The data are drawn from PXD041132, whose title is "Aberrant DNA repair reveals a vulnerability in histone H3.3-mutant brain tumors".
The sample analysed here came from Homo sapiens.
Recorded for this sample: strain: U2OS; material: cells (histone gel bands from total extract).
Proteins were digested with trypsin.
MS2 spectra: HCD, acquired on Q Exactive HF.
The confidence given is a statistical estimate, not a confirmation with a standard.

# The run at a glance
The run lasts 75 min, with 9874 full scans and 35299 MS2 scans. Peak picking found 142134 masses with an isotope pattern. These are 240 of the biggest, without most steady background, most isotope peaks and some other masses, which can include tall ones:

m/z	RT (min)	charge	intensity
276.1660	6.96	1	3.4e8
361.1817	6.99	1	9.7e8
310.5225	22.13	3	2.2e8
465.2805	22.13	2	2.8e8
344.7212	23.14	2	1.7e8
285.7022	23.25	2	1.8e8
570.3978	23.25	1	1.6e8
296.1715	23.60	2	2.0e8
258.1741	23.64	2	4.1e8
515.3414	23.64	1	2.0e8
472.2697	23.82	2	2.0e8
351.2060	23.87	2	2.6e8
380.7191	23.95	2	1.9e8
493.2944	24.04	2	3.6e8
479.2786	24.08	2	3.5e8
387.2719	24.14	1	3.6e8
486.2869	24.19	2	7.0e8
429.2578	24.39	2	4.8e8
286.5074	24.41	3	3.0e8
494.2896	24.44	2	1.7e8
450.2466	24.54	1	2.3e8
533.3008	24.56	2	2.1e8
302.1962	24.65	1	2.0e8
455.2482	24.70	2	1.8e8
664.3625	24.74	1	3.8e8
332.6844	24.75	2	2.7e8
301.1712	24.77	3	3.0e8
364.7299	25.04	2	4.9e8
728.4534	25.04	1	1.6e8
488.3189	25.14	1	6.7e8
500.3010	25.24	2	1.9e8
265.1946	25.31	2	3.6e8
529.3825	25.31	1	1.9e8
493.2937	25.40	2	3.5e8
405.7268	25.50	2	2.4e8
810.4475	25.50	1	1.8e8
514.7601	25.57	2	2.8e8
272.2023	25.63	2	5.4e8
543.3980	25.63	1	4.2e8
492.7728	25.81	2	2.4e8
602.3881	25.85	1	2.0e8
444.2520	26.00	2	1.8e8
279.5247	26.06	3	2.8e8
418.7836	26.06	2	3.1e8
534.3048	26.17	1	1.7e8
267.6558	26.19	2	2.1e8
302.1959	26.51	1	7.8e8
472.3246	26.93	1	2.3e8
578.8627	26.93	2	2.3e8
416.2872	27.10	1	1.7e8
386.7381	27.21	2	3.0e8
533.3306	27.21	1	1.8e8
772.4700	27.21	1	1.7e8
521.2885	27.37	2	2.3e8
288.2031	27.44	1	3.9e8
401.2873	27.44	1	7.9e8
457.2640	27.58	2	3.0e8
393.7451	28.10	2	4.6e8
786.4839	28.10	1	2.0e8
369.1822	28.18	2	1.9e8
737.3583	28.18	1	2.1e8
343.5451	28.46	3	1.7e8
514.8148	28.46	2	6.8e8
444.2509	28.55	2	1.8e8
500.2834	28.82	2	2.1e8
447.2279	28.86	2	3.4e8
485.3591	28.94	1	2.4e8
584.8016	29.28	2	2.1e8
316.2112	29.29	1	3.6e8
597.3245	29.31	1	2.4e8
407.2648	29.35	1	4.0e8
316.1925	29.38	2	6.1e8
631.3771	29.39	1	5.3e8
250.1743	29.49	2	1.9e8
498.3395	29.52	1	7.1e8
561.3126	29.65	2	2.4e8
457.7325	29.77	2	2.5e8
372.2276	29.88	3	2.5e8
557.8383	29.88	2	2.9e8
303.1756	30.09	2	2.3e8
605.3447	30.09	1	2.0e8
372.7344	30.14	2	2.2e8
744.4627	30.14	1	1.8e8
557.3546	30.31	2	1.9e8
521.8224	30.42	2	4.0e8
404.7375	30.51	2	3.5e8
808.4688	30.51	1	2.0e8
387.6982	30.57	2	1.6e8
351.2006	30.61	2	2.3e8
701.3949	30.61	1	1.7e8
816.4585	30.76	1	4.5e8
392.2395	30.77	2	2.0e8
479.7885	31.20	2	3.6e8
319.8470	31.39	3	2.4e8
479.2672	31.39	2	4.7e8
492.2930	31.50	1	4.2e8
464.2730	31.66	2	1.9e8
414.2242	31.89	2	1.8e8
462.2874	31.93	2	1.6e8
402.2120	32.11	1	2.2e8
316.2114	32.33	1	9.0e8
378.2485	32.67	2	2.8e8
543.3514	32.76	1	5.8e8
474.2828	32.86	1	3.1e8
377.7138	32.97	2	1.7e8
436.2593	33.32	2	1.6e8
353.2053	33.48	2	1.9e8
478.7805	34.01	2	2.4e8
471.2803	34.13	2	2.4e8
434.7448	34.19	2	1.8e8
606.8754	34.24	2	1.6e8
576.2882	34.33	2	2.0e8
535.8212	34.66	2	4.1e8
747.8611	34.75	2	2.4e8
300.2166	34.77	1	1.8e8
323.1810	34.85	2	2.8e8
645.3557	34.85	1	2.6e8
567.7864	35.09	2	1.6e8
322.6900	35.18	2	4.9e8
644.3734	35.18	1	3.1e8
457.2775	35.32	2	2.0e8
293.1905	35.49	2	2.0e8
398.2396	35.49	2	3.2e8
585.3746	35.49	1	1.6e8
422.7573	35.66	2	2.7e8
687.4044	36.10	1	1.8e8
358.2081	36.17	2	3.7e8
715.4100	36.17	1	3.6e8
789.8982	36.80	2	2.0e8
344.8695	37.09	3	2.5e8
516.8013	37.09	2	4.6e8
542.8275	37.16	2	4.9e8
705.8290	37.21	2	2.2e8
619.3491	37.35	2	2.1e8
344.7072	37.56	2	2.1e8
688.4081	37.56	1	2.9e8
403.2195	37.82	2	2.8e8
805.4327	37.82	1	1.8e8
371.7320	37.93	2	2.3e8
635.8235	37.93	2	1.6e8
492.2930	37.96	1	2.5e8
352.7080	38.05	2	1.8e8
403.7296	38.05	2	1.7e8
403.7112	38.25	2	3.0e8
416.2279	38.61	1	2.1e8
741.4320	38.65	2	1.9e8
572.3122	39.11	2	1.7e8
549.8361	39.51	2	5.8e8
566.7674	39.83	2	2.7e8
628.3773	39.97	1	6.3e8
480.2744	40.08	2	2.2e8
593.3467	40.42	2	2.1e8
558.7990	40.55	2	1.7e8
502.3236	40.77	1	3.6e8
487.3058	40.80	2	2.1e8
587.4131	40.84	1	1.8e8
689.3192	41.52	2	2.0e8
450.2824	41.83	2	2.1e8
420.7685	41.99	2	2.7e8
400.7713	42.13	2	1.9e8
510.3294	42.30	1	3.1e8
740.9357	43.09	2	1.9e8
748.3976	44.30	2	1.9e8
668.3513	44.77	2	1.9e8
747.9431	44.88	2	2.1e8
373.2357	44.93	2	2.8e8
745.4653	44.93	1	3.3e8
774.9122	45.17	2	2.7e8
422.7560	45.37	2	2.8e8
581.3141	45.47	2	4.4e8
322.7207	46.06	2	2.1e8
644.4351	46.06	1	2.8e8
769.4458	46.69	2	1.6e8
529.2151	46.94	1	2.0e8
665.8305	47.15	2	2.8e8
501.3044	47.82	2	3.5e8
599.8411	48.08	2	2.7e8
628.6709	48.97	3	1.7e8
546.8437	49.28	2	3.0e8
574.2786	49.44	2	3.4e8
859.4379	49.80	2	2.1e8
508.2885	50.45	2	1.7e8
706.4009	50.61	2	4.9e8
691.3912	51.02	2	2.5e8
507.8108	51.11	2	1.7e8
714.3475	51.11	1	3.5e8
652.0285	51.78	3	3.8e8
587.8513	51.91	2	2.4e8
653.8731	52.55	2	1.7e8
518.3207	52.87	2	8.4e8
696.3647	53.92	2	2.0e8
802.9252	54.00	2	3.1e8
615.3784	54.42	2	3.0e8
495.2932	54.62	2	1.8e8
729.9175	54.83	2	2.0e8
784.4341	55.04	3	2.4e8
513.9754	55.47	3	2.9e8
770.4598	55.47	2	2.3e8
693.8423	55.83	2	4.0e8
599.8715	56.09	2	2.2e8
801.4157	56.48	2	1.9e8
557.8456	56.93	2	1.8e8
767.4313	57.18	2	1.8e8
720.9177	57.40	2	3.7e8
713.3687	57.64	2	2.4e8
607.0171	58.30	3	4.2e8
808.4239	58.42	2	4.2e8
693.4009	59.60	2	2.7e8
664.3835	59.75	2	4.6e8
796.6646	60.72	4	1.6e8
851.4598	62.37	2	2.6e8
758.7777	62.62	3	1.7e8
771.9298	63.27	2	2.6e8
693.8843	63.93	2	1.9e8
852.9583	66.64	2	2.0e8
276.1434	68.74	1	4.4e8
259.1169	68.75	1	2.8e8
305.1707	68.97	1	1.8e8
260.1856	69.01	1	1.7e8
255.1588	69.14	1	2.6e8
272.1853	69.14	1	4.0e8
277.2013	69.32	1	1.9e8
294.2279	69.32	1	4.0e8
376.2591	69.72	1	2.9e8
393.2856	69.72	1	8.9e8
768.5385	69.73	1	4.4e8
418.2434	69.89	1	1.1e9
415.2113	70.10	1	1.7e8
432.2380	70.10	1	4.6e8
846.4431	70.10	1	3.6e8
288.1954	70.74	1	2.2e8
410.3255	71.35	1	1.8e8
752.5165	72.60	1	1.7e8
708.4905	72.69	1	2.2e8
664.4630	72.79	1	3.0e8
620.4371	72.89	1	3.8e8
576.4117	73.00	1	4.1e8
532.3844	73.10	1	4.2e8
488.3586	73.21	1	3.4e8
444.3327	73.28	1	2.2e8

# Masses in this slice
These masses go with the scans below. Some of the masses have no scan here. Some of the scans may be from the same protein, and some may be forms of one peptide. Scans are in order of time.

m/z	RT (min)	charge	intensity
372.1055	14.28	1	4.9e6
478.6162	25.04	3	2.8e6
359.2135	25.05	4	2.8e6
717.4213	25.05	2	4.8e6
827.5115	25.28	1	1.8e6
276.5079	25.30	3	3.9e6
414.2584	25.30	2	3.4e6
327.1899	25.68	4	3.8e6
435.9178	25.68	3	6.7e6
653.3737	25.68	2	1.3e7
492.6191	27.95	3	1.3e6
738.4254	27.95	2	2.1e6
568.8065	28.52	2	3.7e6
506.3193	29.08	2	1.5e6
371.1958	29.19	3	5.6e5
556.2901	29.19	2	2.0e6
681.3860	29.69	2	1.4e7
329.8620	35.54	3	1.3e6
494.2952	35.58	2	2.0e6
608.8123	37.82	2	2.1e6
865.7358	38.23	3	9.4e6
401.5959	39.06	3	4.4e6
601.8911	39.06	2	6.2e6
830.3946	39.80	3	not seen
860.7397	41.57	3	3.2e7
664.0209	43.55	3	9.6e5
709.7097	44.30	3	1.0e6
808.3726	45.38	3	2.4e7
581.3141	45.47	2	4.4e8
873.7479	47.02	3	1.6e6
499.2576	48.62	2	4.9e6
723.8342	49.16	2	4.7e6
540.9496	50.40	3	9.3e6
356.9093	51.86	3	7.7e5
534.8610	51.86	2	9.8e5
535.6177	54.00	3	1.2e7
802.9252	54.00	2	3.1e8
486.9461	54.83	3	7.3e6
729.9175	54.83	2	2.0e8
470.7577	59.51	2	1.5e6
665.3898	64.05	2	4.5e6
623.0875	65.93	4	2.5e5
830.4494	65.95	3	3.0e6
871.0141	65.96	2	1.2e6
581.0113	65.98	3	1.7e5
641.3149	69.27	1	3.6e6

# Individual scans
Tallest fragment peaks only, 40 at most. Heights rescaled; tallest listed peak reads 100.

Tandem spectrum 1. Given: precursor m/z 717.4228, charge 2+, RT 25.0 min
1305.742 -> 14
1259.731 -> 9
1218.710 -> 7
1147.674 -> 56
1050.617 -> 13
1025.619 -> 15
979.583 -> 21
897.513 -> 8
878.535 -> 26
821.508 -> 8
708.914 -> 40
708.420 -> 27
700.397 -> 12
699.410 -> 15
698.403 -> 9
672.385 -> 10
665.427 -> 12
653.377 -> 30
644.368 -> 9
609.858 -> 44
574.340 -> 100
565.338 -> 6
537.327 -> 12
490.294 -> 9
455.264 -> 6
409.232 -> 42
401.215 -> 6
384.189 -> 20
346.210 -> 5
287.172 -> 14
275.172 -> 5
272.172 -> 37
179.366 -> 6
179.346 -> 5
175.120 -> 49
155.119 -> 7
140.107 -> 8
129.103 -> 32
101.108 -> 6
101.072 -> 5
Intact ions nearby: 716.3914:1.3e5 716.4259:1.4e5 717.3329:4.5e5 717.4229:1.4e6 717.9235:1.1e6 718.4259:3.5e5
Ions assigned: 101.108: a1; 175.120: y1; 287.172: b3; 384.189: internal PATGG; 409.232: y3; 455.264: b5; 490.294: y9^2; 537.327: y4; 565.338: y11-H2O^2; 574.340: y11^2; 609.858: y12^2; 644.368: y13-H2O^2; 653.377: y13^2; 665.427: y5; 708.420: prec-H2O^2; 708.914: prec-NH3^2; 821.508: y7; 878.535: y8; 897.513: b10; 979.583: y9; 1025.619: b11; 1050.617: y10; 1147.674: y11; 1218.710: y12; 1259.731: b13; 1305.742: y13
Ranked matches:
* KSAPATGGVKKPHR	very high, 99%

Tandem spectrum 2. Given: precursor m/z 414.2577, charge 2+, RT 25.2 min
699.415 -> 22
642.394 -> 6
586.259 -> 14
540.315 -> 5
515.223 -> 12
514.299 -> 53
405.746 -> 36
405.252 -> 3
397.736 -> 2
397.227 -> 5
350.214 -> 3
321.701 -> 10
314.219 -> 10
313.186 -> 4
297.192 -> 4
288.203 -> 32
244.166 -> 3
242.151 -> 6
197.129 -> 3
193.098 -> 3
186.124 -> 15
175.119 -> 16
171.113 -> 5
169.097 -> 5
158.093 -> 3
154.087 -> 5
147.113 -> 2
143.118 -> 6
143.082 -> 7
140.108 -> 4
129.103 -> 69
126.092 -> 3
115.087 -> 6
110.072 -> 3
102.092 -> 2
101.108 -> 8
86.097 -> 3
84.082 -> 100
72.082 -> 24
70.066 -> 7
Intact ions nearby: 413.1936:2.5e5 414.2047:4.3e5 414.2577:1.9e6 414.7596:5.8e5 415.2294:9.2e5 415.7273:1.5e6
Ions assigned: 70.066: immonium P; 84.082: immonium K-NH3; 86.097: immonium L/I; 101.108: a1; 158.093: y1-NH3; 169.097: b2-NH3; 175.119: y1; 186.124: b2; 288.203: y2; 297.192: b3-NH3; 313.186: y5-NH3^2; 314.219: b3; 321.701: y5^2; 350.214: y6^2; 405.252: prec-H2O^2; 405.746: prec-NH3^2; 514.299: y4; 540.315: b5; 642.394: y5; 699.415: y6
Ranked matches:
* KGKPELR	very high, 99%

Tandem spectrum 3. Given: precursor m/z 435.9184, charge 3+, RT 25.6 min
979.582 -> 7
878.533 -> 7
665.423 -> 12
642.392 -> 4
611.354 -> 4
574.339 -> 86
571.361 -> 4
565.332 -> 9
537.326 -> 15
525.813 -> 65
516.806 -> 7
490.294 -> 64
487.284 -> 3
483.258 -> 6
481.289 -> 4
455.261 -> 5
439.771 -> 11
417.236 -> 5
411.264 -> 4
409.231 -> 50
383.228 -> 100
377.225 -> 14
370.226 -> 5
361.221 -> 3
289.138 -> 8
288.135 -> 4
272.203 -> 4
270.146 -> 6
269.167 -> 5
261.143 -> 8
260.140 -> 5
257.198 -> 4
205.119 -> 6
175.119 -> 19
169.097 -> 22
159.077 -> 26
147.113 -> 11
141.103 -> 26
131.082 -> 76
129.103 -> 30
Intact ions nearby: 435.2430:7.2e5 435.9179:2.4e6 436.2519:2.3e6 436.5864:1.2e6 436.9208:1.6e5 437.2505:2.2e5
Relative to scan 1, the neutral mass is about 128.10 Da lighter. Shared peaks include scan 1's y1, y3, y4, y5, y8, y9, y9^2 and y11^2. Moved by the same mass: scan 1's b3 to 159.077 (b2 here).
Ions assigned: 131.082: a2; 141.103: internal AP-CO; 159.077: b2; 169.097: internal AP; 175.119: y1; 205.119: y3^2; 257.198: internal KK; 269.167: y4^2; 270.146: internal PAT; 383.228: y11^3; 409.231: y3; 411.264: y7^2; 439.771: y8^2; 481.289: y9-H2O^2; 483.258: internal PATGGV; 490.294: y9^2; 516.806: y10-H2O^2; 525.813: y10^2; 537.326: y4; 565.332: y11-H2O^2; 574.339: y11^2; 665.423: y5; 878.533: y8; 979.582: y9
Ranked matches:
* SAPATGGVKKPHR	very high, 99%

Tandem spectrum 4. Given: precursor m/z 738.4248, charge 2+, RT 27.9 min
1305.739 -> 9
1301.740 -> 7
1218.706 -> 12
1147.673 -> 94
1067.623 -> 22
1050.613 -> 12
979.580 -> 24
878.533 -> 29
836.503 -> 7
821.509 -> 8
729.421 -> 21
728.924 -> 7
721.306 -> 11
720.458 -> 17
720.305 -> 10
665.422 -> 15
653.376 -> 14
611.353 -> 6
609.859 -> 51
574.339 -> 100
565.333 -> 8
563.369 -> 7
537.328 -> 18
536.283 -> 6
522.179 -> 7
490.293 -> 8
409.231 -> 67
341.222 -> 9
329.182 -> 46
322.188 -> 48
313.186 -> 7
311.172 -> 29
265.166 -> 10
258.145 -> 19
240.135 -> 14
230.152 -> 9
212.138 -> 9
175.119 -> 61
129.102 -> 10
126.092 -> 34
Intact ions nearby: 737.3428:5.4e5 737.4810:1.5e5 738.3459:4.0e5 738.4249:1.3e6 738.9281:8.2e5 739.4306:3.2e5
Against scan 1, this peptide measures about 42.00 Da heavier. Recurring here: that scan's y9^2, y10, y11, y11^2, y12, y12^2, y13 and y13^2. Shifted by that mass: that scan's b3 to 329.182, b11 to 1067.623, b13 to 1301.740.
Ions assigned: 175.119: y1; 230.152: a2; 240.135: b2-H2O; 258.145: b2; 311.172: b3-H2O; 329.182: b3; 409.231: y3; 490.293: y9^2; 537.328: y4; 565.333: y11-H2O^2; 574.339: y11^2; 609.859: y12^2; 653.376: y13^2; 665.422: y5; 729.421: prec-H2O^2; 821.509: y7; 878.533: y8; 979.580: y9; 1050.613: y10; 1067.623: b11; 1147.673: y11; 1218.706: y12; 1301.740: b13; 1305.739: y13
Ranked matches:
* [Acetyl]-KSAPATGGVKKPHR	high, 85%
* K[Acetyl]SAPATGGVKKPHR	very low, 5%
The doubt is over which residue is modified.

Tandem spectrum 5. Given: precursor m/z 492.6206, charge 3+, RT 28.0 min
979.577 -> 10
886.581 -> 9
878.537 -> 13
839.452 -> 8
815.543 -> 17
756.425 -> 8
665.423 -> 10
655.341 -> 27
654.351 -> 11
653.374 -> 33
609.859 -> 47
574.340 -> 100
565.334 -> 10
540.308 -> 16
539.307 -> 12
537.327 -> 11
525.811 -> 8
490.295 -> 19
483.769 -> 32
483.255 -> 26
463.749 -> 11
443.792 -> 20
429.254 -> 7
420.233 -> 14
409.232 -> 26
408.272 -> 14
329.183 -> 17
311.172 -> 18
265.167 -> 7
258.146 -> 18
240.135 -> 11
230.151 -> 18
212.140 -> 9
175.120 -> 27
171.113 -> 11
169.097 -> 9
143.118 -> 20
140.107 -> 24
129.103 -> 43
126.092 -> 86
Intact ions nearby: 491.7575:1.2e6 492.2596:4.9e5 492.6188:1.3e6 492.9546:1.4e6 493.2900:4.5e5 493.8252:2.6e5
Same neutral mass as scan 4, in a different charge state and at about the same time. Recurring here: scan 4's y4, y5, y8, y9, y9^2, y11^2, y12^2 and y13^2.
Ions assigned: 143.118: a1; 169.097: internal AP; 171.113: b1; 175.120: y1; 230.151: a2; 240.135: b2-H2O; 258.146: b2; 311.172: b3-H2O; 329.183: b3; 409.232: y3; 483.255: internal PATGGV; 490.295: y9^2; 525.811: y10^2; 537.327: y4; 565.334: y11-H2O^2; 574.340: y11^2; 609.859: y12^2; 653.374: y13^2; 655.341: b7; 665.423: y5; 878.537: y8; 979.577: y9
Ranked matches:
* [Acetyl]-KSAPATGGVKKPHR	high, 85%
* none of these	very low, 15%

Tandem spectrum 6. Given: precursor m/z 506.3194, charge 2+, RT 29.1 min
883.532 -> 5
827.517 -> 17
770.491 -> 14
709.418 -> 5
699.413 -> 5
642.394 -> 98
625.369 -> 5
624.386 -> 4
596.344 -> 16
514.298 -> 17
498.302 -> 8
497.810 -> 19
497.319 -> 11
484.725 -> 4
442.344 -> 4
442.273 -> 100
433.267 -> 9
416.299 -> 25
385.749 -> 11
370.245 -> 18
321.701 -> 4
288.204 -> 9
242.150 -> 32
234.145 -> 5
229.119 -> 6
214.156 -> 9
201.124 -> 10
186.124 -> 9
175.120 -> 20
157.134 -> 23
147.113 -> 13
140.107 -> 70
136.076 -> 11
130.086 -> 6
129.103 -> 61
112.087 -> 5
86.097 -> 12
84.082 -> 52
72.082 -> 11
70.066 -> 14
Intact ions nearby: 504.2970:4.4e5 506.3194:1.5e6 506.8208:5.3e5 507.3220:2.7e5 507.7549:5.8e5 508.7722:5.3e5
Ions assigned: 70.066: immonium P; 84.082: immonium K-NH3; 86.097: immonium L/I; 112.087: immonium R-NH3; 129.103: y1-H2O; 130.086: y1-NH3; 147.113: y1; 157.134: a1; 186.124: internal GK; 214.156: a2; 242.150: b2; 321.701: y5^2; 370.245: b3; 385.749: y6^2; 416.299: y3; 433.267: b7^2; 497.319: prec-H2O^2; 497.810: prec-NH3^2; 596.344: b5; 624.386: y5-H2O; 625.369: y5-NH3; 642.394: y5; 770.491: y6; 827.517: y7
Ranked matches:
* K[Propionyl]GKPELRK	moderate, 65%
* [Propionyl]-KGKPELRK	very low, 15%
* none of these	very low, 20%
The doubt is over which residue is modified.

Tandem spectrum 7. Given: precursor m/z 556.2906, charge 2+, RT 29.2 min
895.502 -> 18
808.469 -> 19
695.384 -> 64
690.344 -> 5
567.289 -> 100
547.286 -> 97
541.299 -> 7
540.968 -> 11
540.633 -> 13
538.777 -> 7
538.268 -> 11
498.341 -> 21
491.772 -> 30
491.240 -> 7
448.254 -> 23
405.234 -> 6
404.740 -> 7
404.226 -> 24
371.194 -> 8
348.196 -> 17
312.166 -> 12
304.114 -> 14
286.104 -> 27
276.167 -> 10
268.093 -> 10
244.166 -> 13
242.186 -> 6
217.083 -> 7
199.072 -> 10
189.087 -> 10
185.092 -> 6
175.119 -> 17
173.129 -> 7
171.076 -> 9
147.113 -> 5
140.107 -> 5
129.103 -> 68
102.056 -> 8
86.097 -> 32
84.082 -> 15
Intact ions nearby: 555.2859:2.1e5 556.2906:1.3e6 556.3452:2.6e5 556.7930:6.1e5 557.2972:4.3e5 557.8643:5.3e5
Ions assigned: 84.082: immonium K-NH3; 86.097: immonium L/I; 102.056: a1; 175.119: y1; 189.087: a2; 199.072: b2-H2O; 217.083: b2; 242.186: internal LK; 276.167: y2; 286.104: b3-H2O; 304.114: b3; 348.196: y5^2; 404.226: y3; 404.740: y6^2; 448.254: y7^2; 491.772: y8^2; 547.286: prec-H2O^2; 567.289: y4; 690.344: b6-H2O; 695.384: y5; 808.469: y6; 895.502: y7
Ranked matches:
* ESSLKYQTR	very high, 99%

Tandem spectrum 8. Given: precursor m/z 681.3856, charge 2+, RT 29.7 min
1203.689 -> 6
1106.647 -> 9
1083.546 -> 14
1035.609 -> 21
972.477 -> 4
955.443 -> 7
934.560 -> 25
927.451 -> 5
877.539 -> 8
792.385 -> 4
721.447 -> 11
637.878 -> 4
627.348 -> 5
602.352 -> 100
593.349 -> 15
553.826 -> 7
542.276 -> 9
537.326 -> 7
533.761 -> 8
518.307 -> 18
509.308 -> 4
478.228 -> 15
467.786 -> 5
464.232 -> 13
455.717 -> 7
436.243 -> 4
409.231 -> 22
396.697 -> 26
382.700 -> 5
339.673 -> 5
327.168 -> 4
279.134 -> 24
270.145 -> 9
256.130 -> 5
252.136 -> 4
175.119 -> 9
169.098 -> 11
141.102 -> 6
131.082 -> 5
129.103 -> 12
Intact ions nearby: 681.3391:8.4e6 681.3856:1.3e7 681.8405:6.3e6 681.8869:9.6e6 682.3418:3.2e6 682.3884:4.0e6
Against scan 3, the neutral mass is about 56.02 Da heavier. Shared peaks include that scan's y1, y3 and y4. Moved by the same mass, divided by the ion's charge: that scan's y5 to 721.447, y8 to 934.560, y8^2 to 467.786, y9 to 1035.609, y9^2 to 518.307.
Ions assigned: 131.082: a2; 141.102: internal AP-CO; 169.098: internal AP; 175.119: y1; 252.136: internal PAT-H2O; 256.130: b3; 270.145: internal PAT; 327.168: b4; 409.231: y3; 467.786: y8^2; 509.308: y9-H2O^2; 518.307: y9^2; 537.326: y4; 553.826: y10^2; 593.349: y11-H2O^2; 602.352: y11^2; 637.878: y12^2; 721.447: y5; 877.539: y7; 934.560: y8; 1035.609: y9; 1106.647: y10; 1203.689: y11
Ranked matches:
* SAPATGGVK[Propionyl]KPHR	low, 55%
* SAPATGGVKK[Propionyl]PHR	very low, 35%
The doubt is over which residue is modified.

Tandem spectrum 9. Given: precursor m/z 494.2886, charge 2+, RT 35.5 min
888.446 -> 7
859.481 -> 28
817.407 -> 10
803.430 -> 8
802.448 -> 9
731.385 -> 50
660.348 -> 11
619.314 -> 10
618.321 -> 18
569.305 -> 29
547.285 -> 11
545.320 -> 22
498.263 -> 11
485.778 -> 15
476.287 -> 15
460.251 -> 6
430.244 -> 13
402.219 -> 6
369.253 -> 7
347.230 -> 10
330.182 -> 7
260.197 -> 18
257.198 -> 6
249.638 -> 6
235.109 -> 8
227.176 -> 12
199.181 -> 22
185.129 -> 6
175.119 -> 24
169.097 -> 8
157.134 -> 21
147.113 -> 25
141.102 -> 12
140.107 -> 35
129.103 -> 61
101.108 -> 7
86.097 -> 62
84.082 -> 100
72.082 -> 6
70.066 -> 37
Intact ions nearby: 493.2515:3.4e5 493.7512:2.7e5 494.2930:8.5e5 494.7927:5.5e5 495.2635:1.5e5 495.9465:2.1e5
Ions assigned: 84.082: immonium K-NH3; 86.097: immonium L/I; 101.108: a1; 175.119: y1; 257.198: b2; 430.244: y7^2; 485.778: prec-NH3^2; 545.320: y4; 660.348: y5; 731.385: y6; 859.481: y7
Ranked matches:
* KKADWALR	very high, 99%

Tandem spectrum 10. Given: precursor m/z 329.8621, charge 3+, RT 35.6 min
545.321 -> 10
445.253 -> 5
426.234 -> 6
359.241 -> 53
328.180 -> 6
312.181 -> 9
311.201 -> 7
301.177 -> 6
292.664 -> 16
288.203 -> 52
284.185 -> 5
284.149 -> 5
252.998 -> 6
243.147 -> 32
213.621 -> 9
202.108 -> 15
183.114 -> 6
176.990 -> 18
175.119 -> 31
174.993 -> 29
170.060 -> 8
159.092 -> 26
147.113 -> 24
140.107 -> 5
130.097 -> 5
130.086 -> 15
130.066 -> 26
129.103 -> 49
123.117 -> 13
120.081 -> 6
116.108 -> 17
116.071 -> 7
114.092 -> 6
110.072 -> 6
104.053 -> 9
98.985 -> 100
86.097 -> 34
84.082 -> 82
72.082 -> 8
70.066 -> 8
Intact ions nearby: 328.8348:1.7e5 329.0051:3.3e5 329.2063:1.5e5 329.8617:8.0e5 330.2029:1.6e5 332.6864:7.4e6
Ions assigned: 84.082: immonium K-NH3; 86.097: immonium L/I; 129.103: b2^2; 159.092: immonium W; 175.119: y1; 213.621: b4-NH3^2; 288.203: y2; 359.241: y3; 426.234: b4-NH3; 545.321: y4
Ranked matches:
* KKADWALR	very high, 99%

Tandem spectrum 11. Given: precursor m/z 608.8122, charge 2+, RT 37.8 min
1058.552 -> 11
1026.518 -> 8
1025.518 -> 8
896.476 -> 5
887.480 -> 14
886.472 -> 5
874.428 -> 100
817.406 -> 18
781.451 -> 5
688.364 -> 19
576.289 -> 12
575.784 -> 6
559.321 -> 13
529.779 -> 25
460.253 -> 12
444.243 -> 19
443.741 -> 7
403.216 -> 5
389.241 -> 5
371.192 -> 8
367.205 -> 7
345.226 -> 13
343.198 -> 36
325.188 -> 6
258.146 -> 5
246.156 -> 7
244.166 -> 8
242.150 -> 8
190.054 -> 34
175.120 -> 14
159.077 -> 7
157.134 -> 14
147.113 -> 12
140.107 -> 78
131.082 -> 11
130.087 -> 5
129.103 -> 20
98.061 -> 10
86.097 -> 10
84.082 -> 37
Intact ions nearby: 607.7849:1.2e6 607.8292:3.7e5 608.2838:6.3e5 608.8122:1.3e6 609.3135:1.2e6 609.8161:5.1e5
Ions assigned: 131.082: a2; 159.077: b2; 175.120: y1; 242.150: internal K[Propionyl]G; 246.156: y2; 325.188: b3-H2O; 343.198: b3; 345.226: y3; 371.192: internal K[Propionyl]GE; 460.253: y4; 529.779: y9^2; 559.321: y5; 688.364: y6; 817.406: y7; 874.428: y8; 1058.552: y9
Ranked matches:
* SAK[Propionyl]GEEVDVAR	high, 90%

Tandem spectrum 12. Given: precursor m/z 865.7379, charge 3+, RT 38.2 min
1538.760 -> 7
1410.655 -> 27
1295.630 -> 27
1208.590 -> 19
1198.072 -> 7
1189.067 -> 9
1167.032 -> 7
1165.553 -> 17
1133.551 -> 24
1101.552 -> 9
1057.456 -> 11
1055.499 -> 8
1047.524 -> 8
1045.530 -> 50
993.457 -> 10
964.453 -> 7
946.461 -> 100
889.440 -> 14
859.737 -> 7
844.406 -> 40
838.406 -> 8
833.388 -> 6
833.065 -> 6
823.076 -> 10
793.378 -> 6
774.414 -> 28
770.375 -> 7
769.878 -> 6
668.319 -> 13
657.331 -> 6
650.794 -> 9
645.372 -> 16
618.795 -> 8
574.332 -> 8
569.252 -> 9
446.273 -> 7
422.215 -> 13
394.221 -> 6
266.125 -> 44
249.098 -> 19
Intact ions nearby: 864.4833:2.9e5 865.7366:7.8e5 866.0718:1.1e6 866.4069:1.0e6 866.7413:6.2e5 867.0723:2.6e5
Ions assigned: 249.098: b2-NH3; 266.125: b2; 394.221: a4; 422.215: b4; 569.252: b5; 668.319: b6; 833.388: y14-NH3^2; 844.406: prec-CH4SO^3; 859.737: prec-H2O^3; 964.453: y17^2; 1133.551: y21-CH4SO^2; 1165.553: y21^2
Ranked matches:
* HQGVM[Oxidation]VGMGQK[Lactyl]DSYVGDEAQSKR	very low, 20%
* HQGVM[Oxidation]VGMGQKDSYVGDEAQSK[Lactyl]R	very low, 10%
* none of these	moderate, 70%
The doubt is over which residue is modified.

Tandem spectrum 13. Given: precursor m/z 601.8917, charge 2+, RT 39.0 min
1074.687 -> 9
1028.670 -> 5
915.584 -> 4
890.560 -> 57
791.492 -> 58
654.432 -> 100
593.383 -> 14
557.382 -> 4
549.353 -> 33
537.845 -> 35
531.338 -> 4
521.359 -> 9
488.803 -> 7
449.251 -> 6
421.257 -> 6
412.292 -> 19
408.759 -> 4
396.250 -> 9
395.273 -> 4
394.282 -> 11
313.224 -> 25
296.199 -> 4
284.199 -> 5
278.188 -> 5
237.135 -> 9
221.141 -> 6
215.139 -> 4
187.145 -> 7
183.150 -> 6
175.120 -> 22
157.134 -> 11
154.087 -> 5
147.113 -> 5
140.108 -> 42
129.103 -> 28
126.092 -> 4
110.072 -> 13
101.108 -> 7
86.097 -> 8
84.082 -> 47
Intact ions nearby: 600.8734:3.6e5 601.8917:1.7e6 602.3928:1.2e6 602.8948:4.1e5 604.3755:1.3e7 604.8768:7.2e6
Ions assigned: 84.082: immonium K-NH3; 86.097: immonium L/I; 101.108: a1; 110.072: immonium H; 175.120: y1; 237.135: internal VH; 284.199: internal K[Propionyl]V; 296.199: b2-NH3; 313.224: b2; 394.282: b3-H2O; 396.250: y7^2; 408.759: b7^2; 412.292: b3; 421.257: internal K[Propionyl]VH; 521.359: a4; 531.338: b4-H2O; 537.845: y9^2; 549.353: b4; 557.382: y5; 593.383: prec-NH3^2; 654.432: y6; 791.492: y7; 890.560: y8; 915.584: b8; 1028.670: b9; 1074.687: y9
Ranked matches:
* KK[Propionyl]VHPAVVIR	high, 90%

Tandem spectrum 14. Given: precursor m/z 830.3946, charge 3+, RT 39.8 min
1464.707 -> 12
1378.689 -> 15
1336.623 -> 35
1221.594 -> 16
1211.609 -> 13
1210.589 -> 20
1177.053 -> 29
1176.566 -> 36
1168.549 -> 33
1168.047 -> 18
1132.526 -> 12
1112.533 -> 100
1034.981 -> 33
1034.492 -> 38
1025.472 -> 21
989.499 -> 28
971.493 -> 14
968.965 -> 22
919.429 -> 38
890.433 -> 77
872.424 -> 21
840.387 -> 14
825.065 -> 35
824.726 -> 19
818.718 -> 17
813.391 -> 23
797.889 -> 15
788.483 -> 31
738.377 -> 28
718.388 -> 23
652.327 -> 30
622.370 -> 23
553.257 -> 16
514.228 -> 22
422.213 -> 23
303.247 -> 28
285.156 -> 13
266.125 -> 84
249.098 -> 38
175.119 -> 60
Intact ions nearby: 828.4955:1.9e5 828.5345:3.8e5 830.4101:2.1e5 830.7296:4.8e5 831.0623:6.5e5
Ions assigned: 175.119: y1; 249.098: b2-NH3; 266.125: b2; 285.156: internal QGV; 422.213: b4; 553.257: b5; 652.327: b6; 718.388: y6; 824.726: prec-NH3^3; 825.065: prec-NH3^3 13C; 840.387: b8; 872.424: y8-H2O; 890.433: y8; 919.429: y17^2; 968.965: y18^2; 971.493: y9-H2O; 989.499: y9; 1025.472: b10; 1034.492: y19^2; 1112.533: y21^2; 1168.047: y22-NH3^2; 1168.549: y22-NH3^2 13C; 1176.566: y22^2; 1221.594: y11; 1336.623: y12; 1464.707: y13
Ranked matches:
* HQGVMVGMGQKDS[Dehydrated]YVGDEAQSKR	moderate, 65%
* HQGVMVGMGQKDSYVGD[Dehydrated]EAQSKR	very low, 15%
* none of these	very low, 20%
The doubt is over which residue is modified.

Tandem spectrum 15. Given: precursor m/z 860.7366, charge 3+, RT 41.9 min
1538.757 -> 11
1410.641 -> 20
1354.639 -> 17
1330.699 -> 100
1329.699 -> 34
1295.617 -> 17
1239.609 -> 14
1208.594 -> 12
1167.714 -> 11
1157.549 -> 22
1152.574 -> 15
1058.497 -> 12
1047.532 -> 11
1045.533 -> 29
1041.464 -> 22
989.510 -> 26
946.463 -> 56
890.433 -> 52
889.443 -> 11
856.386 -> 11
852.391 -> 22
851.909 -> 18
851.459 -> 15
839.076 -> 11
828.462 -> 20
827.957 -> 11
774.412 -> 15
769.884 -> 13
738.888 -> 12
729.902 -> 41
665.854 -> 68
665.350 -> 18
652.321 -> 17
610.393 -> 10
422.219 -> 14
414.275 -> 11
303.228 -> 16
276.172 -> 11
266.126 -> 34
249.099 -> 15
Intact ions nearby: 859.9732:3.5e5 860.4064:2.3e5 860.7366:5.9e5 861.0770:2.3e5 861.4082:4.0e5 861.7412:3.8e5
Ions assigned: 249.099: b2-NH3; 266.126: b2; 422.219: b4; 652.321: b6; 769.884: y13^2; 774.412: y6; 839.076: prec-CH4SO^3; 856.386: b8; 889.443: y7; 946.463: y8; 1041.464: b10; 1045.533: y9; 1157.549: y21^2; 1208.594: y10; 1295.617: y11; 1410.641: y12; 1538.757: y13
Ranked matches:
* HQGVMVGM[Oxidation]GQKDSYVGDEAQSK[Propionyl]R via the M+1 peak	very low, 35%
* none of these	moderate, 65%

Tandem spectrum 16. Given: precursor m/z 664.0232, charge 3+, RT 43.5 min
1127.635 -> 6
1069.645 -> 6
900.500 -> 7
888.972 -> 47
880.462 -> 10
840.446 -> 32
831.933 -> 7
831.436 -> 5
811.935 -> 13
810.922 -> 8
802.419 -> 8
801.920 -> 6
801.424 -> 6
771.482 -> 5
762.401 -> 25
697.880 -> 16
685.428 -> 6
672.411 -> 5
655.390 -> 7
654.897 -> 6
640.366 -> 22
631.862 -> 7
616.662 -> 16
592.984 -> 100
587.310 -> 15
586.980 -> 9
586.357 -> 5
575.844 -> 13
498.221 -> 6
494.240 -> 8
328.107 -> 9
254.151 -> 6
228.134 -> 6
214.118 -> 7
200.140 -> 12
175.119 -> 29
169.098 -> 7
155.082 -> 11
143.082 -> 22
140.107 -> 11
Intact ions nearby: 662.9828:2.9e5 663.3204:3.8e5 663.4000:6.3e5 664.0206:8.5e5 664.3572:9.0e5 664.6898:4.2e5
Ions assigned: 143.082: b2; 155.082: internal PG; 169.098: internal AP; 175.119: y1; 214.118: b3; 254.151: internal PGV; 498.221: internal PGVED; 575.844: y9^2; 592.984: y15^3; 616.662: y16^3; 640.366: y10^2; 697.880: y11^2; 762.401: y12^2; 811.935: y13^2; 831.436: y14-H2O^2; 831.933: y14-NH3^2; 840.446: y14^2; 880.462: y15-NH3^2; 888.972: y15^2
Ranked matches:
* AAAPGVEDEPLLRENPRR	very high, 99%

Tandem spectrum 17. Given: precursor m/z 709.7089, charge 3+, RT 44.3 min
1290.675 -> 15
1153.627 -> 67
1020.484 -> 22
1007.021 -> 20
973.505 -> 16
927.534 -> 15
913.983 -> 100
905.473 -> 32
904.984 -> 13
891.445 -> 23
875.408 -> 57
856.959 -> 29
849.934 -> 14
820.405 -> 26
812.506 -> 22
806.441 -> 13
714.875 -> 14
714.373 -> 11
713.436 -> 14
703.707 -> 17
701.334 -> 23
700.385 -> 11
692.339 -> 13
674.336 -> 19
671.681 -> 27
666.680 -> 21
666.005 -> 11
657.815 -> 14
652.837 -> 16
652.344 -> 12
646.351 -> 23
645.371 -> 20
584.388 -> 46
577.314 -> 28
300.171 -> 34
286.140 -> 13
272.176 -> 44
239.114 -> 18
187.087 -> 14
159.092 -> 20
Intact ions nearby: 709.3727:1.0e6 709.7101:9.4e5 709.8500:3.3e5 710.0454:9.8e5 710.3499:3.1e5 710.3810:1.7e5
Ions assigned: 159.092: immonium W; 272.176: a2; 300.171: b2; 577.314: y10^2; 584.388: y5; 657.815: b10^2; 671.681: y16^3; 703.707: prec-NH3^3; 713.436: y6; 714.373: y12^2; 714.875: y12^2 13C; 806.441: y13^2; 812.506: y7; 820.405: b13^2; 856.959: y14^2; 904.984: y15-H2O^2; 905.473: y15-NH3^2; 913.983: y15^2; 927.534: y8; 973.505: b7; 1007.021: y16^2; 1153.627: y10; 1290.675: y11
Ranked matches:
* LWNTK[Propionyl]HHPEDVEPALRK via the M+1 peak	high, 90%

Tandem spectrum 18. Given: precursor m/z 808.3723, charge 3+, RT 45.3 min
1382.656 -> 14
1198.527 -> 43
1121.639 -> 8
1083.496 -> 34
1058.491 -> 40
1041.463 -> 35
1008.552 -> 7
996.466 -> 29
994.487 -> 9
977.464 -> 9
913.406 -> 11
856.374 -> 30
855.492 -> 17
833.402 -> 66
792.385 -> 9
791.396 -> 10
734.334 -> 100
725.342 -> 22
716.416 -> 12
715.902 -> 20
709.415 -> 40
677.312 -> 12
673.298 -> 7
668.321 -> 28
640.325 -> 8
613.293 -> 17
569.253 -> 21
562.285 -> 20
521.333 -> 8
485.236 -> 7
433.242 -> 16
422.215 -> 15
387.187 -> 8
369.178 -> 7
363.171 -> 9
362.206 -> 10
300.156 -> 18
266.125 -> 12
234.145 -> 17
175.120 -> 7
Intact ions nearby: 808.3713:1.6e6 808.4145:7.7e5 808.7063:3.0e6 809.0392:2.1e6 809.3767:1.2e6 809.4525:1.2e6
Ions assigned: 234.145: y2; 266.125: b2; 300.156: internal K[Propionyl]D; 362.206: y3; 363.171: b7^2; 369.178: internal K[Propionyl]DS-H2O; 387.187: internal K[Propionyl]DS; 422.215: b4; 433.242: y4; 485.236: internal GQK[Propionyl]D; 562.285: y5; 569.253: b5; 613.293: b11^2; 640.325: a6; 668.321: b6; 677.312: y6; 725.342: b7; 734.334: y7; 792.385: b8-CH4SO; 833.402: y8; 913.406: b9; 977.464: b10-CH4SO; 996.466: y9; 1041.463: b10; 1083.496: y10; 1198.527: y11; 1382.656: y12
Ranked matches:
* HQGVM[Oxidation]VGMGQK[Propionyl]DSYVGDEAQSK	high, 90%

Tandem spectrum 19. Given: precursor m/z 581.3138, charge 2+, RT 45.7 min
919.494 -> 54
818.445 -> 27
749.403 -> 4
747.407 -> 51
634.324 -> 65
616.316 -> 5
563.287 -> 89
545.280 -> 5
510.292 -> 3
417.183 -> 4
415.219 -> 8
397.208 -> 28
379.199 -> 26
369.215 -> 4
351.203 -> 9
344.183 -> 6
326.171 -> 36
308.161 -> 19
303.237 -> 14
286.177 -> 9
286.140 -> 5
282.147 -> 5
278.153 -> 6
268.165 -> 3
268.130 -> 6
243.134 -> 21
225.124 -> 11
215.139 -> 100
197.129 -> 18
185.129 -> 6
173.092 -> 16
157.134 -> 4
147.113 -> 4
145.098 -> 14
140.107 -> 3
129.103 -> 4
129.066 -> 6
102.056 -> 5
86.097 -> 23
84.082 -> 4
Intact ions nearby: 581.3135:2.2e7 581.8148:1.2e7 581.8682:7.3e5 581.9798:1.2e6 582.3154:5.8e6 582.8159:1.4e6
Ions assigned: 84.082: immonium K-NH3; 86.097: immonium L/I; 102.056: a1; 129.103: y1-H2O; 145.098: internal TA-CO; 147.113: y1; 157.134: internal AL-CO; 173.092: internal TA; 185.129: internal AL; 215.139: a2; 225.124: b2-H2O; 243.134: b2; 268.130: internal PST-H2O; 268.165: internal ITA-H2O; 278.153: y2; 282.147: y5^2; 286.140: internal PST; 286.177: internal ITA; 326.171: b3-H2O; 344.183: b3; 369.215: internal LAPS; 379.199: y3; 397.208: b4-H2O; 415.219: b4; 417.183: internal PSTM; 510.292: b5-H2O; 545.280: y5-H2O; 563.287: y5; 616.316: y6-H2O; 634.324: y6; 747.407: y7; 818.445: y8; 919.494: y9
Ranked matches:
* EITALAPSTMK	very high, 99%

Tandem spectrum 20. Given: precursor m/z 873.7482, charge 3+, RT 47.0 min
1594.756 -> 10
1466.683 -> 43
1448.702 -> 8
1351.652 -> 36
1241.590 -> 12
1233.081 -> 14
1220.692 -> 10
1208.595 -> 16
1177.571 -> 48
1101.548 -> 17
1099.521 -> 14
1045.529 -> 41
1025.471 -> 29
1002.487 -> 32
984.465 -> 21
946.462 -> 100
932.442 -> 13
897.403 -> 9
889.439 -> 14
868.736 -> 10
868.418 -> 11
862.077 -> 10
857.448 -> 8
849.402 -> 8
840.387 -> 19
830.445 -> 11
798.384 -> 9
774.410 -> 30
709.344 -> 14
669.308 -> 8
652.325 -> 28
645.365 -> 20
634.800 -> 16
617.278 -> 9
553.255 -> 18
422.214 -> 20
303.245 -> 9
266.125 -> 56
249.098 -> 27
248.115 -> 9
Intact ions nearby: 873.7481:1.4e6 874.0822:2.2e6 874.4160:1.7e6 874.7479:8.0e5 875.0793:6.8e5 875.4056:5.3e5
Ions assigned: no ion series assigned
Ranked matches: no peptide assigned

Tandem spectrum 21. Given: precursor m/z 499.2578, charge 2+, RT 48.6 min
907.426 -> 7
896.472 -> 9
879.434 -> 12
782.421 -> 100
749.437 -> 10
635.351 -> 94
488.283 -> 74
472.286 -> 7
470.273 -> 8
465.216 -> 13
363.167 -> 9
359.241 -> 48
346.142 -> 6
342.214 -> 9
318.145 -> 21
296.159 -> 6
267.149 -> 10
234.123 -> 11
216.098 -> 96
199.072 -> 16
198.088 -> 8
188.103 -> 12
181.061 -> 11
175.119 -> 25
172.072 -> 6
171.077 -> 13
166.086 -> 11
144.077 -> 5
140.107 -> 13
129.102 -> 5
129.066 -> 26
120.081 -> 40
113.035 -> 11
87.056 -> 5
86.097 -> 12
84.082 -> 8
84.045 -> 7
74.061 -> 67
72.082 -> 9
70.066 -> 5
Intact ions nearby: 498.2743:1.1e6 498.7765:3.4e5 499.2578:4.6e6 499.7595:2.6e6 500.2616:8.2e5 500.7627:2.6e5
Ions assigned: 74.061: a1; 84.045: immonium E-H2O; 87.056: immonium N; 120.081: immonium F; 175.119: y1; 188.103: a2; 198.088: b2-H2O; 199.072: b2-NH3; 216.098: b2; 342.214: y2-NH3; 346.142: b3-NH3; 359.241: y2; 363.167: b3; 470.273: y3-H2O; 488.283: y3; 635.351: y4; 782.421: y5; 879.434: y6-NH3; 896.472: y6
Ranked matches:
* TNFFEK[Propionyl]R	high, 90%

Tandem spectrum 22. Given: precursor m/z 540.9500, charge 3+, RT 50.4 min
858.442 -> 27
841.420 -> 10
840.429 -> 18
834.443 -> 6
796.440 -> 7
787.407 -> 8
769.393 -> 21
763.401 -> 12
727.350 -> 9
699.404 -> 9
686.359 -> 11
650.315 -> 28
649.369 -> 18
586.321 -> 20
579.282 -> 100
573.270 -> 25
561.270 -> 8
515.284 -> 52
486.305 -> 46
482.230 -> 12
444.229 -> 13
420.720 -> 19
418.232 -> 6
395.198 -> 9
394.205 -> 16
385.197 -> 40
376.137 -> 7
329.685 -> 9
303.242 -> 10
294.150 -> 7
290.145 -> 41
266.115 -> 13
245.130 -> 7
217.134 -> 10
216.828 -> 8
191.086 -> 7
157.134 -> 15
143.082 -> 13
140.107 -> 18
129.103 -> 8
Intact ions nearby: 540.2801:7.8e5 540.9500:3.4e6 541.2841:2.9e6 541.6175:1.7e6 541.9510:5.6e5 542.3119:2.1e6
Ions assigned: 129.103: y1-H2O; 290.145: y5^2; 294.150: y2; 385.197: b6-H2O^2; 394.205: b6^2; 395.198: y3; 418.232: y4-CH4SO; 420.720: b7-H2O^2; 444.229: b3; 482.230: y4; 515.284: y5-CH4SO; 561.270: y5-H2O; 573.270: b4; 579.282: y5; 586.321: y6-CH4SO; 650.315: y6; 686.359: b5; 699.404: y7-CH4SO; 763.401: y7; 769.393: b6-H2O; 787.407: b6; 834.443: y8; 840.429: b7-H2O; 841.420: b7-NH3; 858.442: b7
Ranked matches:
* MQK[Propionyl]EITALAPSTM[Oxidation]K	low, 45%
* none of these	low, 55%

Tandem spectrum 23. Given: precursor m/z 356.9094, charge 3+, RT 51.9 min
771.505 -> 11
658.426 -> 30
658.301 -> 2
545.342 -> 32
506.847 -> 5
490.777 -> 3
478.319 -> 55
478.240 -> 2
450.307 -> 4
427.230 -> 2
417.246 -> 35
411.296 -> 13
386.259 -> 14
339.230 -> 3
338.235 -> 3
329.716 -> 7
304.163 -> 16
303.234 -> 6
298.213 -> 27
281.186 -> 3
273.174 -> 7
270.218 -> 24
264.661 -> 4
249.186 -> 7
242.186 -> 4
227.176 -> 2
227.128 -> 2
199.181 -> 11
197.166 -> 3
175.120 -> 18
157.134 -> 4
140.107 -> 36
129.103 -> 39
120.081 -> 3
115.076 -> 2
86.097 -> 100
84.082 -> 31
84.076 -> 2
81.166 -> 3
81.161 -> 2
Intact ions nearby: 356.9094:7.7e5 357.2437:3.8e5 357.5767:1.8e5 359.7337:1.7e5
Ions assigned: 84.082: immonium K-NH3; 86.097: immonium L/I; 175.120: y1; 199.181: internal LL-CO; 227.176: internal LL; 242.186: internal LK; 264.661: y4-NH3^2; 270.218: a2; 273.174: y4^2; 281.186: b2-NH3; 298.213: b2; 304.163: y2; 329.716: y5^2; 386.259: y6^2; 411.296: b3; 417.246: y3; 478.319: y7^2; 545.342: y4; 658.426: y5; 771.505: y6
Ranked matches:
* LK[Propionyl]LLKLER	high, 90%

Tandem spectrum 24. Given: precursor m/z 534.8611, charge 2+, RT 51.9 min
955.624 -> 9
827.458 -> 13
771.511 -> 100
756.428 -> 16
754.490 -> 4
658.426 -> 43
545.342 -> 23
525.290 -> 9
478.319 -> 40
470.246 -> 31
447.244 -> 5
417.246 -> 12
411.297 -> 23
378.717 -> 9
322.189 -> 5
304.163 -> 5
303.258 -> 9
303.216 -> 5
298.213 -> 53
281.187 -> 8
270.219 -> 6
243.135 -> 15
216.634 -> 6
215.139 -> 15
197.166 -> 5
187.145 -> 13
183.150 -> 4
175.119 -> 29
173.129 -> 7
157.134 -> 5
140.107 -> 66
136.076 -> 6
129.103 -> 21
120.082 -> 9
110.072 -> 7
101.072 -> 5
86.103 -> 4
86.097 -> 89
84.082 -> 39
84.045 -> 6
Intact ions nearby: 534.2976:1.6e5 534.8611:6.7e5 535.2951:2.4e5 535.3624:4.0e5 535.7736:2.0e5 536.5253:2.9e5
The same neutral mass as scan 23, in a different charge state and at about the same time. Shared peaks include scan 23's b3, y1, y2, y3, y4, y5, y6 and y7^2.
Ions assigned: 84.045: immonium E-H2O; 84.082: immonium K-NH3; 86.097: immonium L/I; 175.119: y1; 215.139: internal LE-CO; 243.135: internal LE; 270.219: a2; 281.187: b2-NH3; 298.213: b2; 304.163: y2; 411.297: b3; 417.246: y3; 478.319: y7^2; 545.342: y4; 658.426: y5; 754.490: y6-NH3; 771.511: y6; 955.624: y7
Ranked matches:
* LK[Propionyl]LLKLER	high, 90%

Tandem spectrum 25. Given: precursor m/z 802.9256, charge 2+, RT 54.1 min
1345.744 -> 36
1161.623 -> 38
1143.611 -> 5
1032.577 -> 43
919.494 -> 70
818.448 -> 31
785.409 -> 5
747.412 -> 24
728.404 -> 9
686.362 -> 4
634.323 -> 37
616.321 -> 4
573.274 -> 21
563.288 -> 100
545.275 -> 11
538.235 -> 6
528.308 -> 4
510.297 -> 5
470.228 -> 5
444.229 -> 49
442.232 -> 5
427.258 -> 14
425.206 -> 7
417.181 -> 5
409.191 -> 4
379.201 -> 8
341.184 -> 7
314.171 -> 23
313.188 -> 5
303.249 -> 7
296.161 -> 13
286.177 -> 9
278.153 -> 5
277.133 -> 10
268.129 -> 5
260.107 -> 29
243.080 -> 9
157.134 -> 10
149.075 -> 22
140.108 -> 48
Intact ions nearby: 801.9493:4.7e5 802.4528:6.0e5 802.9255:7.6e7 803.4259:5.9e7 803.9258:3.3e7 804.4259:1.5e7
Compared with scan 19, the neutral mass is about 443.22 Da heavier. The peaks in common include that scan's y2, y3, y5, y6, y7, y8 and y9. Moved by the same mass: that scan's b2 to 686.362 (b5 here).
Ions assigned: 243.080: b2-NH3; 260.107: b2; 278.153: y2; 286.177: internal ITA; 296.161: internal K[Propionyl]E-H2O; 313.188: internal QK[Propionyl]; 314.171: internal K[Propionyl]E; 379.201: y3; 417.181: internal PSTM; 427.258: internal K[Propionyl]EI; 442.232: internal QK[Propionyl]E; 444.229: b3; 528.308: internal K[Propionyl]EIT; 545.275: y5-H2O; 563.288: y5; 573.274: b4; 616.321: y6-H2O; 634.323: y6; 686.362: b5; 728.404: y13-H2O^2; 747.412: y7; 818.448: y8; 919.494: y9; 1032.577: y10; 1143.611: y11-H2O; 1161.623: y11; 1345.744: y12
Ranked matches:
* MQK[Propionyl]EITALAPSTMK	high, 90%

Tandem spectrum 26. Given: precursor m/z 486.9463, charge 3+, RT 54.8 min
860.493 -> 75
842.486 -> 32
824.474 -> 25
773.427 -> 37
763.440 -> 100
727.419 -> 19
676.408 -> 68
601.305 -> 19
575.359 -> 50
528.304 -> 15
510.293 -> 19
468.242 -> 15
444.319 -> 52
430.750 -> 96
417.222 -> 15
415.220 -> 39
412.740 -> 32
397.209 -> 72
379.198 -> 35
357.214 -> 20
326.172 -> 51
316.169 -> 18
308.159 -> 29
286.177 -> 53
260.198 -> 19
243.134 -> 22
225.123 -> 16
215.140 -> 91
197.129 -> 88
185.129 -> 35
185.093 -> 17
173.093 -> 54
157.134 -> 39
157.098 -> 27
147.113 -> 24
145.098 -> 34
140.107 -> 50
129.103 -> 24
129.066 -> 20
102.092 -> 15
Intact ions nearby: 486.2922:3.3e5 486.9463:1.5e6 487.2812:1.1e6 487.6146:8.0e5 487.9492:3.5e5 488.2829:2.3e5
Against scan 19, the neutral mass is about 297.20 Da heavier. The peaks in common include scan 19's b2, b4 and y1. Moved by the same mass, divided by the ion's charge: that scan's y2 to 575.359 (y4 here), y3 to 676.408 (y5 here), y5 to 860.493 (y7 here), y5^2 to 430.750 (y7^2 here).
Ions assigned: 129.103: y1-H2O; 145.098: internal TA-CO; 147.113: y1; 157.098: internal PS-CO; 157.134: internal AL-CO; 173.093: internal TA; 185.093: internal PS; 185.129: internal AL; 215.140: a2; 225.123: b2-H2O; 243.134: b2; 260.198: y2; 286.177: internal ITA; 316.169: internal MK[Propionyl]; 326.172: b3-H2O; 357.214: internal TALA; 397.209: b4-H2O; 415.220: b4; 430.750: y7^2; 444.319: y3; 510.293: b5-H2O; 528.304: b5; 575.359: y4; 601.305: internal PSTMK[Propionyl]; 676.408: y5; 763.440: y6; 842.486: y7-H2O; 860.493: y7
Ranked matches:
* EITALAPSTMK[Propionyl]IK	high, 90%

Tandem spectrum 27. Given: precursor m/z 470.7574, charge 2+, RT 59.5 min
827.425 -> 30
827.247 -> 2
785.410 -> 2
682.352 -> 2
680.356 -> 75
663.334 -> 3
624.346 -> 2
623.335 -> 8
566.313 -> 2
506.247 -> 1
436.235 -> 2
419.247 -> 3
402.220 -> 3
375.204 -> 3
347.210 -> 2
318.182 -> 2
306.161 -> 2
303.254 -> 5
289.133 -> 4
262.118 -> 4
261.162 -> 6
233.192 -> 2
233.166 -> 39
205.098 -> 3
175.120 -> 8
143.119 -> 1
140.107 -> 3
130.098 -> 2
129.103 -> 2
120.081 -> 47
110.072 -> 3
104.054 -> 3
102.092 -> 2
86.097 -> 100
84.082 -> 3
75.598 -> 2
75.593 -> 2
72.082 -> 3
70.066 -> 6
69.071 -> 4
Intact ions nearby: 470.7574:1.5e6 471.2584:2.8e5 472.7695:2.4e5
Ions assigned: 86.097: immonium L/I; 104.054: immonium M; 120.081: immonium F; 175.120: y1; 205.098: internal FG; 233.166: a2; 261.162: b2; 262.118: internal FGG; 289.133: y2-NH3; 306.161: y2; 318.182: b3; 347.210: a4; 375.204: b4; 402.220: y3-NH3; 419.247: y3; 566.313: y4; 623.335: y5; 663.334: y6-NH3; 680.356: y6; 827.425: y7
Ranked matches:
* IFGGFLMR	very high, 99%

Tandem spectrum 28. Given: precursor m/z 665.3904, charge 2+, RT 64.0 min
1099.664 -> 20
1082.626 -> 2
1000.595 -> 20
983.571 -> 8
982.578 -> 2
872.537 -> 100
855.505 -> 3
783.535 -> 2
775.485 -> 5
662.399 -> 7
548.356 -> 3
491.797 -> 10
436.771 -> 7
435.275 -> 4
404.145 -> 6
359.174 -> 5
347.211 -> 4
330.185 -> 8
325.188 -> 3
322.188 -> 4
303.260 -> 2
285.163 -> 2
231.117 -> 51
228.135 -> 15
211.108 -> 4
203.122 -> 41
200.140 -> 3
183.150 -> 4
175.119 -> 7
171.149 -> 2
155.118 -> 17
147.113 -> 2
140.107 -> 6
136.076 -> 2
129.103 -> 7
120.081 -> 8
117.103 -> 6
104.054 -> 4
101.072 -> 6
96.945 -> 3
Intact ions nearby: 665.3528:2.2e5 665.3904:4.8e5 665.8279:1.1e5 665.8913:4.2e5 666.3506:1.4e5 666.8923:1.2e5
Ions assigned: 101.072: immonium Q; 104.054: immonium M; 120.081: immonium F; 175.119: y1; 200.140: internal VQ-CO; 203.122: a2; 228.135: internal VQ; 231.117: b2; 322.188: y2; 325.188: internal VQP; 330.185: b3; 359.174: internal MVQ; 435.275: y3; 436.771: y7^2; 548.356: y4; 662.399: y5; 775.485: y6; 855.505: y7-NH3; 872.537: y7; 983.571: y8-NH3; 1000.595: y8; 1099.664: y9
Ranked matches:
* VMVQPINLIFR	very high, 99%

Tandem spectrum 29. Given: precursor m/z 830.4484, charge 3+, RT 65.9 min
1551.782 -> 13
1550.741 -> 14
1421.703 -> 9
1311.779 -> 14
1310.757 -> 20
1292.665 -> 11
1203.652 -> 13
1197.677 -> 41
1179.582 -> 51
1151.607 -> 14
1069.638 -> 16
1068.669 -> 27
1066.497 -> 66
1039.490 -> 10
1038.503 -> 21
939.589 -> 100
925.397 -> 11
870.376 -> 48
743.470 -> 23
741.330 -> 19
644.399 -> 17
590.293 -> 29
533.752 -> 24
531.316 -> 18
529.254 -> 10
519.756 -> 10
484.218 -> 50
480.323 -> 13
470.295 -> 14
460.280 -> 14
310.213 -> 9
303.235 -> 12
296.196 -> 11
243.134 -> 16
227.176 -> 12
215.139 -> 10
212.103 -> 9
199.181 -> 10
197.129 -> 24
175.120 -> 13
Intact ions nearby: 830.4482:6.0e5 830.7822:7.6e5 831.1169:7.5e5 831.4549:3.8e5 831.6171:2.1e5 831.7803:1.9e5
Ions assigned: 197.129: internal PV; 199.181: internal LL-CO; 215.139: internal LE-CO; 227.176: internal LL; 243.134: internal LE; 296.196: internal PVV; 310.213: internal PVL; 460.280: y4; 470.295: y9^2; 480.323: internal PVVLA; 484.218: b8^2; 529.254: b4; 531.316: y5; 533.752: b9^2; 590.293: b10^2; 644.399: y6; 741.330: b6; 743.470: y7; 870.376: b7; 939.589: y9; 1038.503: a9; 1066.497: b9; 1179.582: b10; 1197.677: y11; 1292.665: b11; 1310.757: y12; 1421.703: b12; 1550.741: b13
Ranked matches:
* AWRDPDEPVLLEEPVVLALAEK	very high, 99%

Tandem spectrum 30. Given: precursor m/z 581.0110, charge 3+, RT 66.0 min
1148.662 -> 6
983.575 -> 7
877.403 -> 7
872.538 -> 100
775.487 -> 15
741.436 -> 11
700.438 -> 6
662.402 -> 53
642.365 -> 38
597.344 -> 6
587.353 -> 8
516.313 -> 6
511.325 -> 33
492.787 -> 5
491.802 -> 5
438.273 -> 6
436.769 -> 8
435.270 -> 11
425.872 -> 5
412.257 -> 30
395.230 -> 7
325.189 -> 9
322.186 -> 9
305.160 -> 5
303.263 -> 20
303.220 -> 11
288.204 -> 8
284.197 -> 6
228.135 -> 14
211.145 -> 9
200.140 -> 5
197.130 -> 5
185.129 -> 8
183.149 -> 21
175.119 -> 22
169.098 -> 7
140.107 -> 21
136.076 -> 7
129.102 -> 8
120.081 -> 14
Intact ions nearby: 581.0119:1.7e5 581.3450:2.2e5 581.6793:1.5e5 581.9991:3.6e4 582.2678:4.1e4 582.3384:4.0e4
Compared with scan 28, the neutral mass is about 411.24 Da heavier. Recurring here: that scan's y1, y2, y3, y5, y6, y7 and y7^2. Shifted by that mass: scan 28's b2 to 642.365 (b5 here), b3 to 741.436 (b6 here).
Ions assigned: 120.081: immonium F; 175.119: y1; 183.149: internal PI-CO; 200.140: a2; 211.145: internal PI; 228.135: b2; 284.197: internal K[Propionyl]V; 305.160: y2-NH3; 322.186: y2; 325.189: internal VQP; 395.230: b3-NH3; 412.257: b3; 435.270: y3; 436.769: y7^2; 438.273: internal VQPI; 511.325: b4; 597.344: b10^2; 642.365: b5; 662.402: y5; 741.436: b6; 775.487: y6; 872.538: y7; 983.575: y8-NH3
Ranked matches:
* VQK[Propionyl]VMVQPINLIFR	high, 90%

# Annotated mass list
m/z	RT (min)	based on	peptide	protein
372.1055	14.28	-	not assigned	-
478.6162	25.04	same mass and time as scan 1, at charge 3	KSAPATGGVKKPHR	H3C1 (or a close relative)
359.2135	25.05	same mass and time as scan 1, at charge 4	KSAPATGGVKKPHR	H3C1 (or a close relative)
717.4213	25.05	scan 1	KSAPATGGVKKPHR	H3C1 (or a close relative)
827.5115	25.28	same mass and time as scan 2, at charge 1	KGKPELR	RPL23
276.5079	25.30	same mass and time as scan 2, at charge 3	KGKPELR	RPL23
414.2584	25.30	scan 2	KGKPELR	RPL23
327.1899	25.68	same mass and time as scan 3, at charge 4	SAPATGGVKKPHR	H3C1 (or a close relative)
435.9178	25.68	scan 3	SAPATGGVKKPHR	H3C1 (or a close relative)
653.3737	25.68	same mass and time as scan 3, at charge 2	SAPATGGVKKPHR	H3C1 (or a close relative)
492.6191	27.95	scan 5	[Acetyl]-KSAPATGGVKKPHR	H3C1 (or a close relative)
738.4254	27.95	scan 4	[Acetyl]-KSAPATGGVKKPHR (site uncertain)	H3C1 (or a close relative)
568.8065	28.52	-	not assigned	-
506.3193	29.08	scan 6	K[Propionyl]GKPELRK (site uncertain)	RPL23
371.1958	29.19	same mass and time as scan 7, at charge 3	ESSLKYQTR	BUB3
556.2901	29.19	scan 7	ESSLKYQTR	BUB3
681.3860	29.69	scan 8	SAPATGGVK[Propionyl]KPHR (site uncertain)	H3C1 (or a close relative)
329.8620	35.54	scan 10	KKADWALR	RRM2 (or a close relative)
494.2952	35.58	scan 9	KKADWALR	RRM2 (or a close relative)
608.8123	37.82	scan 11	SAK[Propionyl]GEEVDVAR	DDAH1
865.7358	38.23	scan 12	HQGVM[Oxidation]VGMGQK[Lactyl]DSYVGDEAQSKR (only a guess)	ACTG1 (or a close relative), if the peptide is right
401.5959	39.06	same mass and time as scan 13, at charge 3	KK[Propionyl]VHPAVVIR	RPL23
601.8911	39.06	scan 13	KK[Propionyl]VHPAVVIR	RPL23
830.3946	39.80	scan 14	HQGVMVGMGQKDS[Dehydrated]YVGDEAQSKR (uncertain)	ACTG1 (or a close relative), if the peptide is right
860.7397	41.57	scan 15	HQGVMVGM[Oxidation]GQKDSYVGDEAQSK[Propionyl]R via the M+1 peak (only a guess)	ACTG1 (or a close relative), if the peptide is right
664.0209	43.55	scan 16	AAAPGVEDEPLLRENPRR	RRM2
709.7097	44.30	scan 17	LWNTK[Propionyl]HHPEDVEPALRK via the M+1 peak	AKR1A1
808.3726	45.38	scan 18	HQGVM[Oxidation]VGMGQK[Propionyl]DSYVGDEAQSK	ACTG1 (or a close relative)
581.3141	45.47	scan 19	EITALAPSTMK	ACTG1 (or a close relative)
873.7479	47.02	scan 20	not assigned	-
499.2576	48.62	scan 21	TNFFEK[Propionyl]R	RRM2 (or a close relative)
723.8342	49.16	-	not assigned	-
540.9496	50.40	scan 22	MQK[Propionyl]EITALAPSTM[Oxidation]K (only a guess)	ACTG1 (or a close relative), if the peptide is right
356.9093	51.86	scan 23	LK[Propionyl]LLKLER	PSMC1
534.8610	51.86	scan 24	LK[Propionyl]LLKLER	PSMC1
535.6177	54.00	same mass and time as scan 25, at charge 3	MQK[Propionyl]EITALAPSTMK	ACTG1 (or a close relative)
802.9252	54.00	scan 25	MQK[Propionyl]EITALAPSTMK	ACTG1 (or a close relative)
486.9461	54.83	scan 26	EITALAPSTMK[Propionyl]IK	ACTG1 (or a close relative)
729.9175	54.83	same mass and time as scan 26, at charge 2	EITALAPSTMK[Propionyl]IK	ACTG1 (or a close relative)
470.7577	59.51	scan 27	IFGGFLMR	ACOT9
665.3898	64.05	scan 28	VMVQPINLIFR	SNRPE
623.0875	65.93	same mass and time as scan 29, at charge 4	AWRDPDEPVLLEEPVVLALAEK	AKR1A1
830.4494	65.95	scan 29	AWRDPDEPVLLEEPVVLALAEK	AKR1A1
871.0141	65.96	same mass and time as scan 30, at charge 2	VQK[Propionyl]VMVQPINLIFR	SNRPE
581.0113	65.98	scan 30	VQK[Propionyl]VMVQPINLIFR	SNRPE
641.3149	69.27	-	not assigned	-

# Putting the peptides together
- Scans 1, 3, 4, 5 and 8: 2 peptides of Histone H3.1 (H3C1, P68431). These scans cover residues 28-41 of its 136 residues. Each could also come from a close relative.
- Scans 2, 6 and 13: 3 peptides of Large ribosomal subunit protein uL14 (RPL23, P62829). These scans cover residues 67-83 of its 140 residues.
- Scans 9, 10, 16 and 21: 3 peptides of Ribonucleoside-diphosphate reductase subunit M2 (RRM2, P31350). These scans cover residues 62-79, 205-212 and 359-365 of its 389 residues. 2 of the peptides could also come from a close relative.
- Scans 17 and 29: 2 peptides of Aldo-keto reductase family 1 member A1 (AKR1A1, P14550). These scans cover residues 81-97 and 219-240 of its 325 residues.
- Scans 18, 19, 25 and 26: 4 peptides of Actin, cytoplasmic 2 (ACTG1, P63261). These scans cover residues 40-61 and 313-328 of its 375 residues. Each could also come from a close relative. Scans 12, 14, 15 and 22 may belong here too.
- Scans 28 and 30: 2 peptides of Small nuclear ribonucleoprotein E (SNRPE, P62304). These scans cover residues 10-23 of its 92 residues.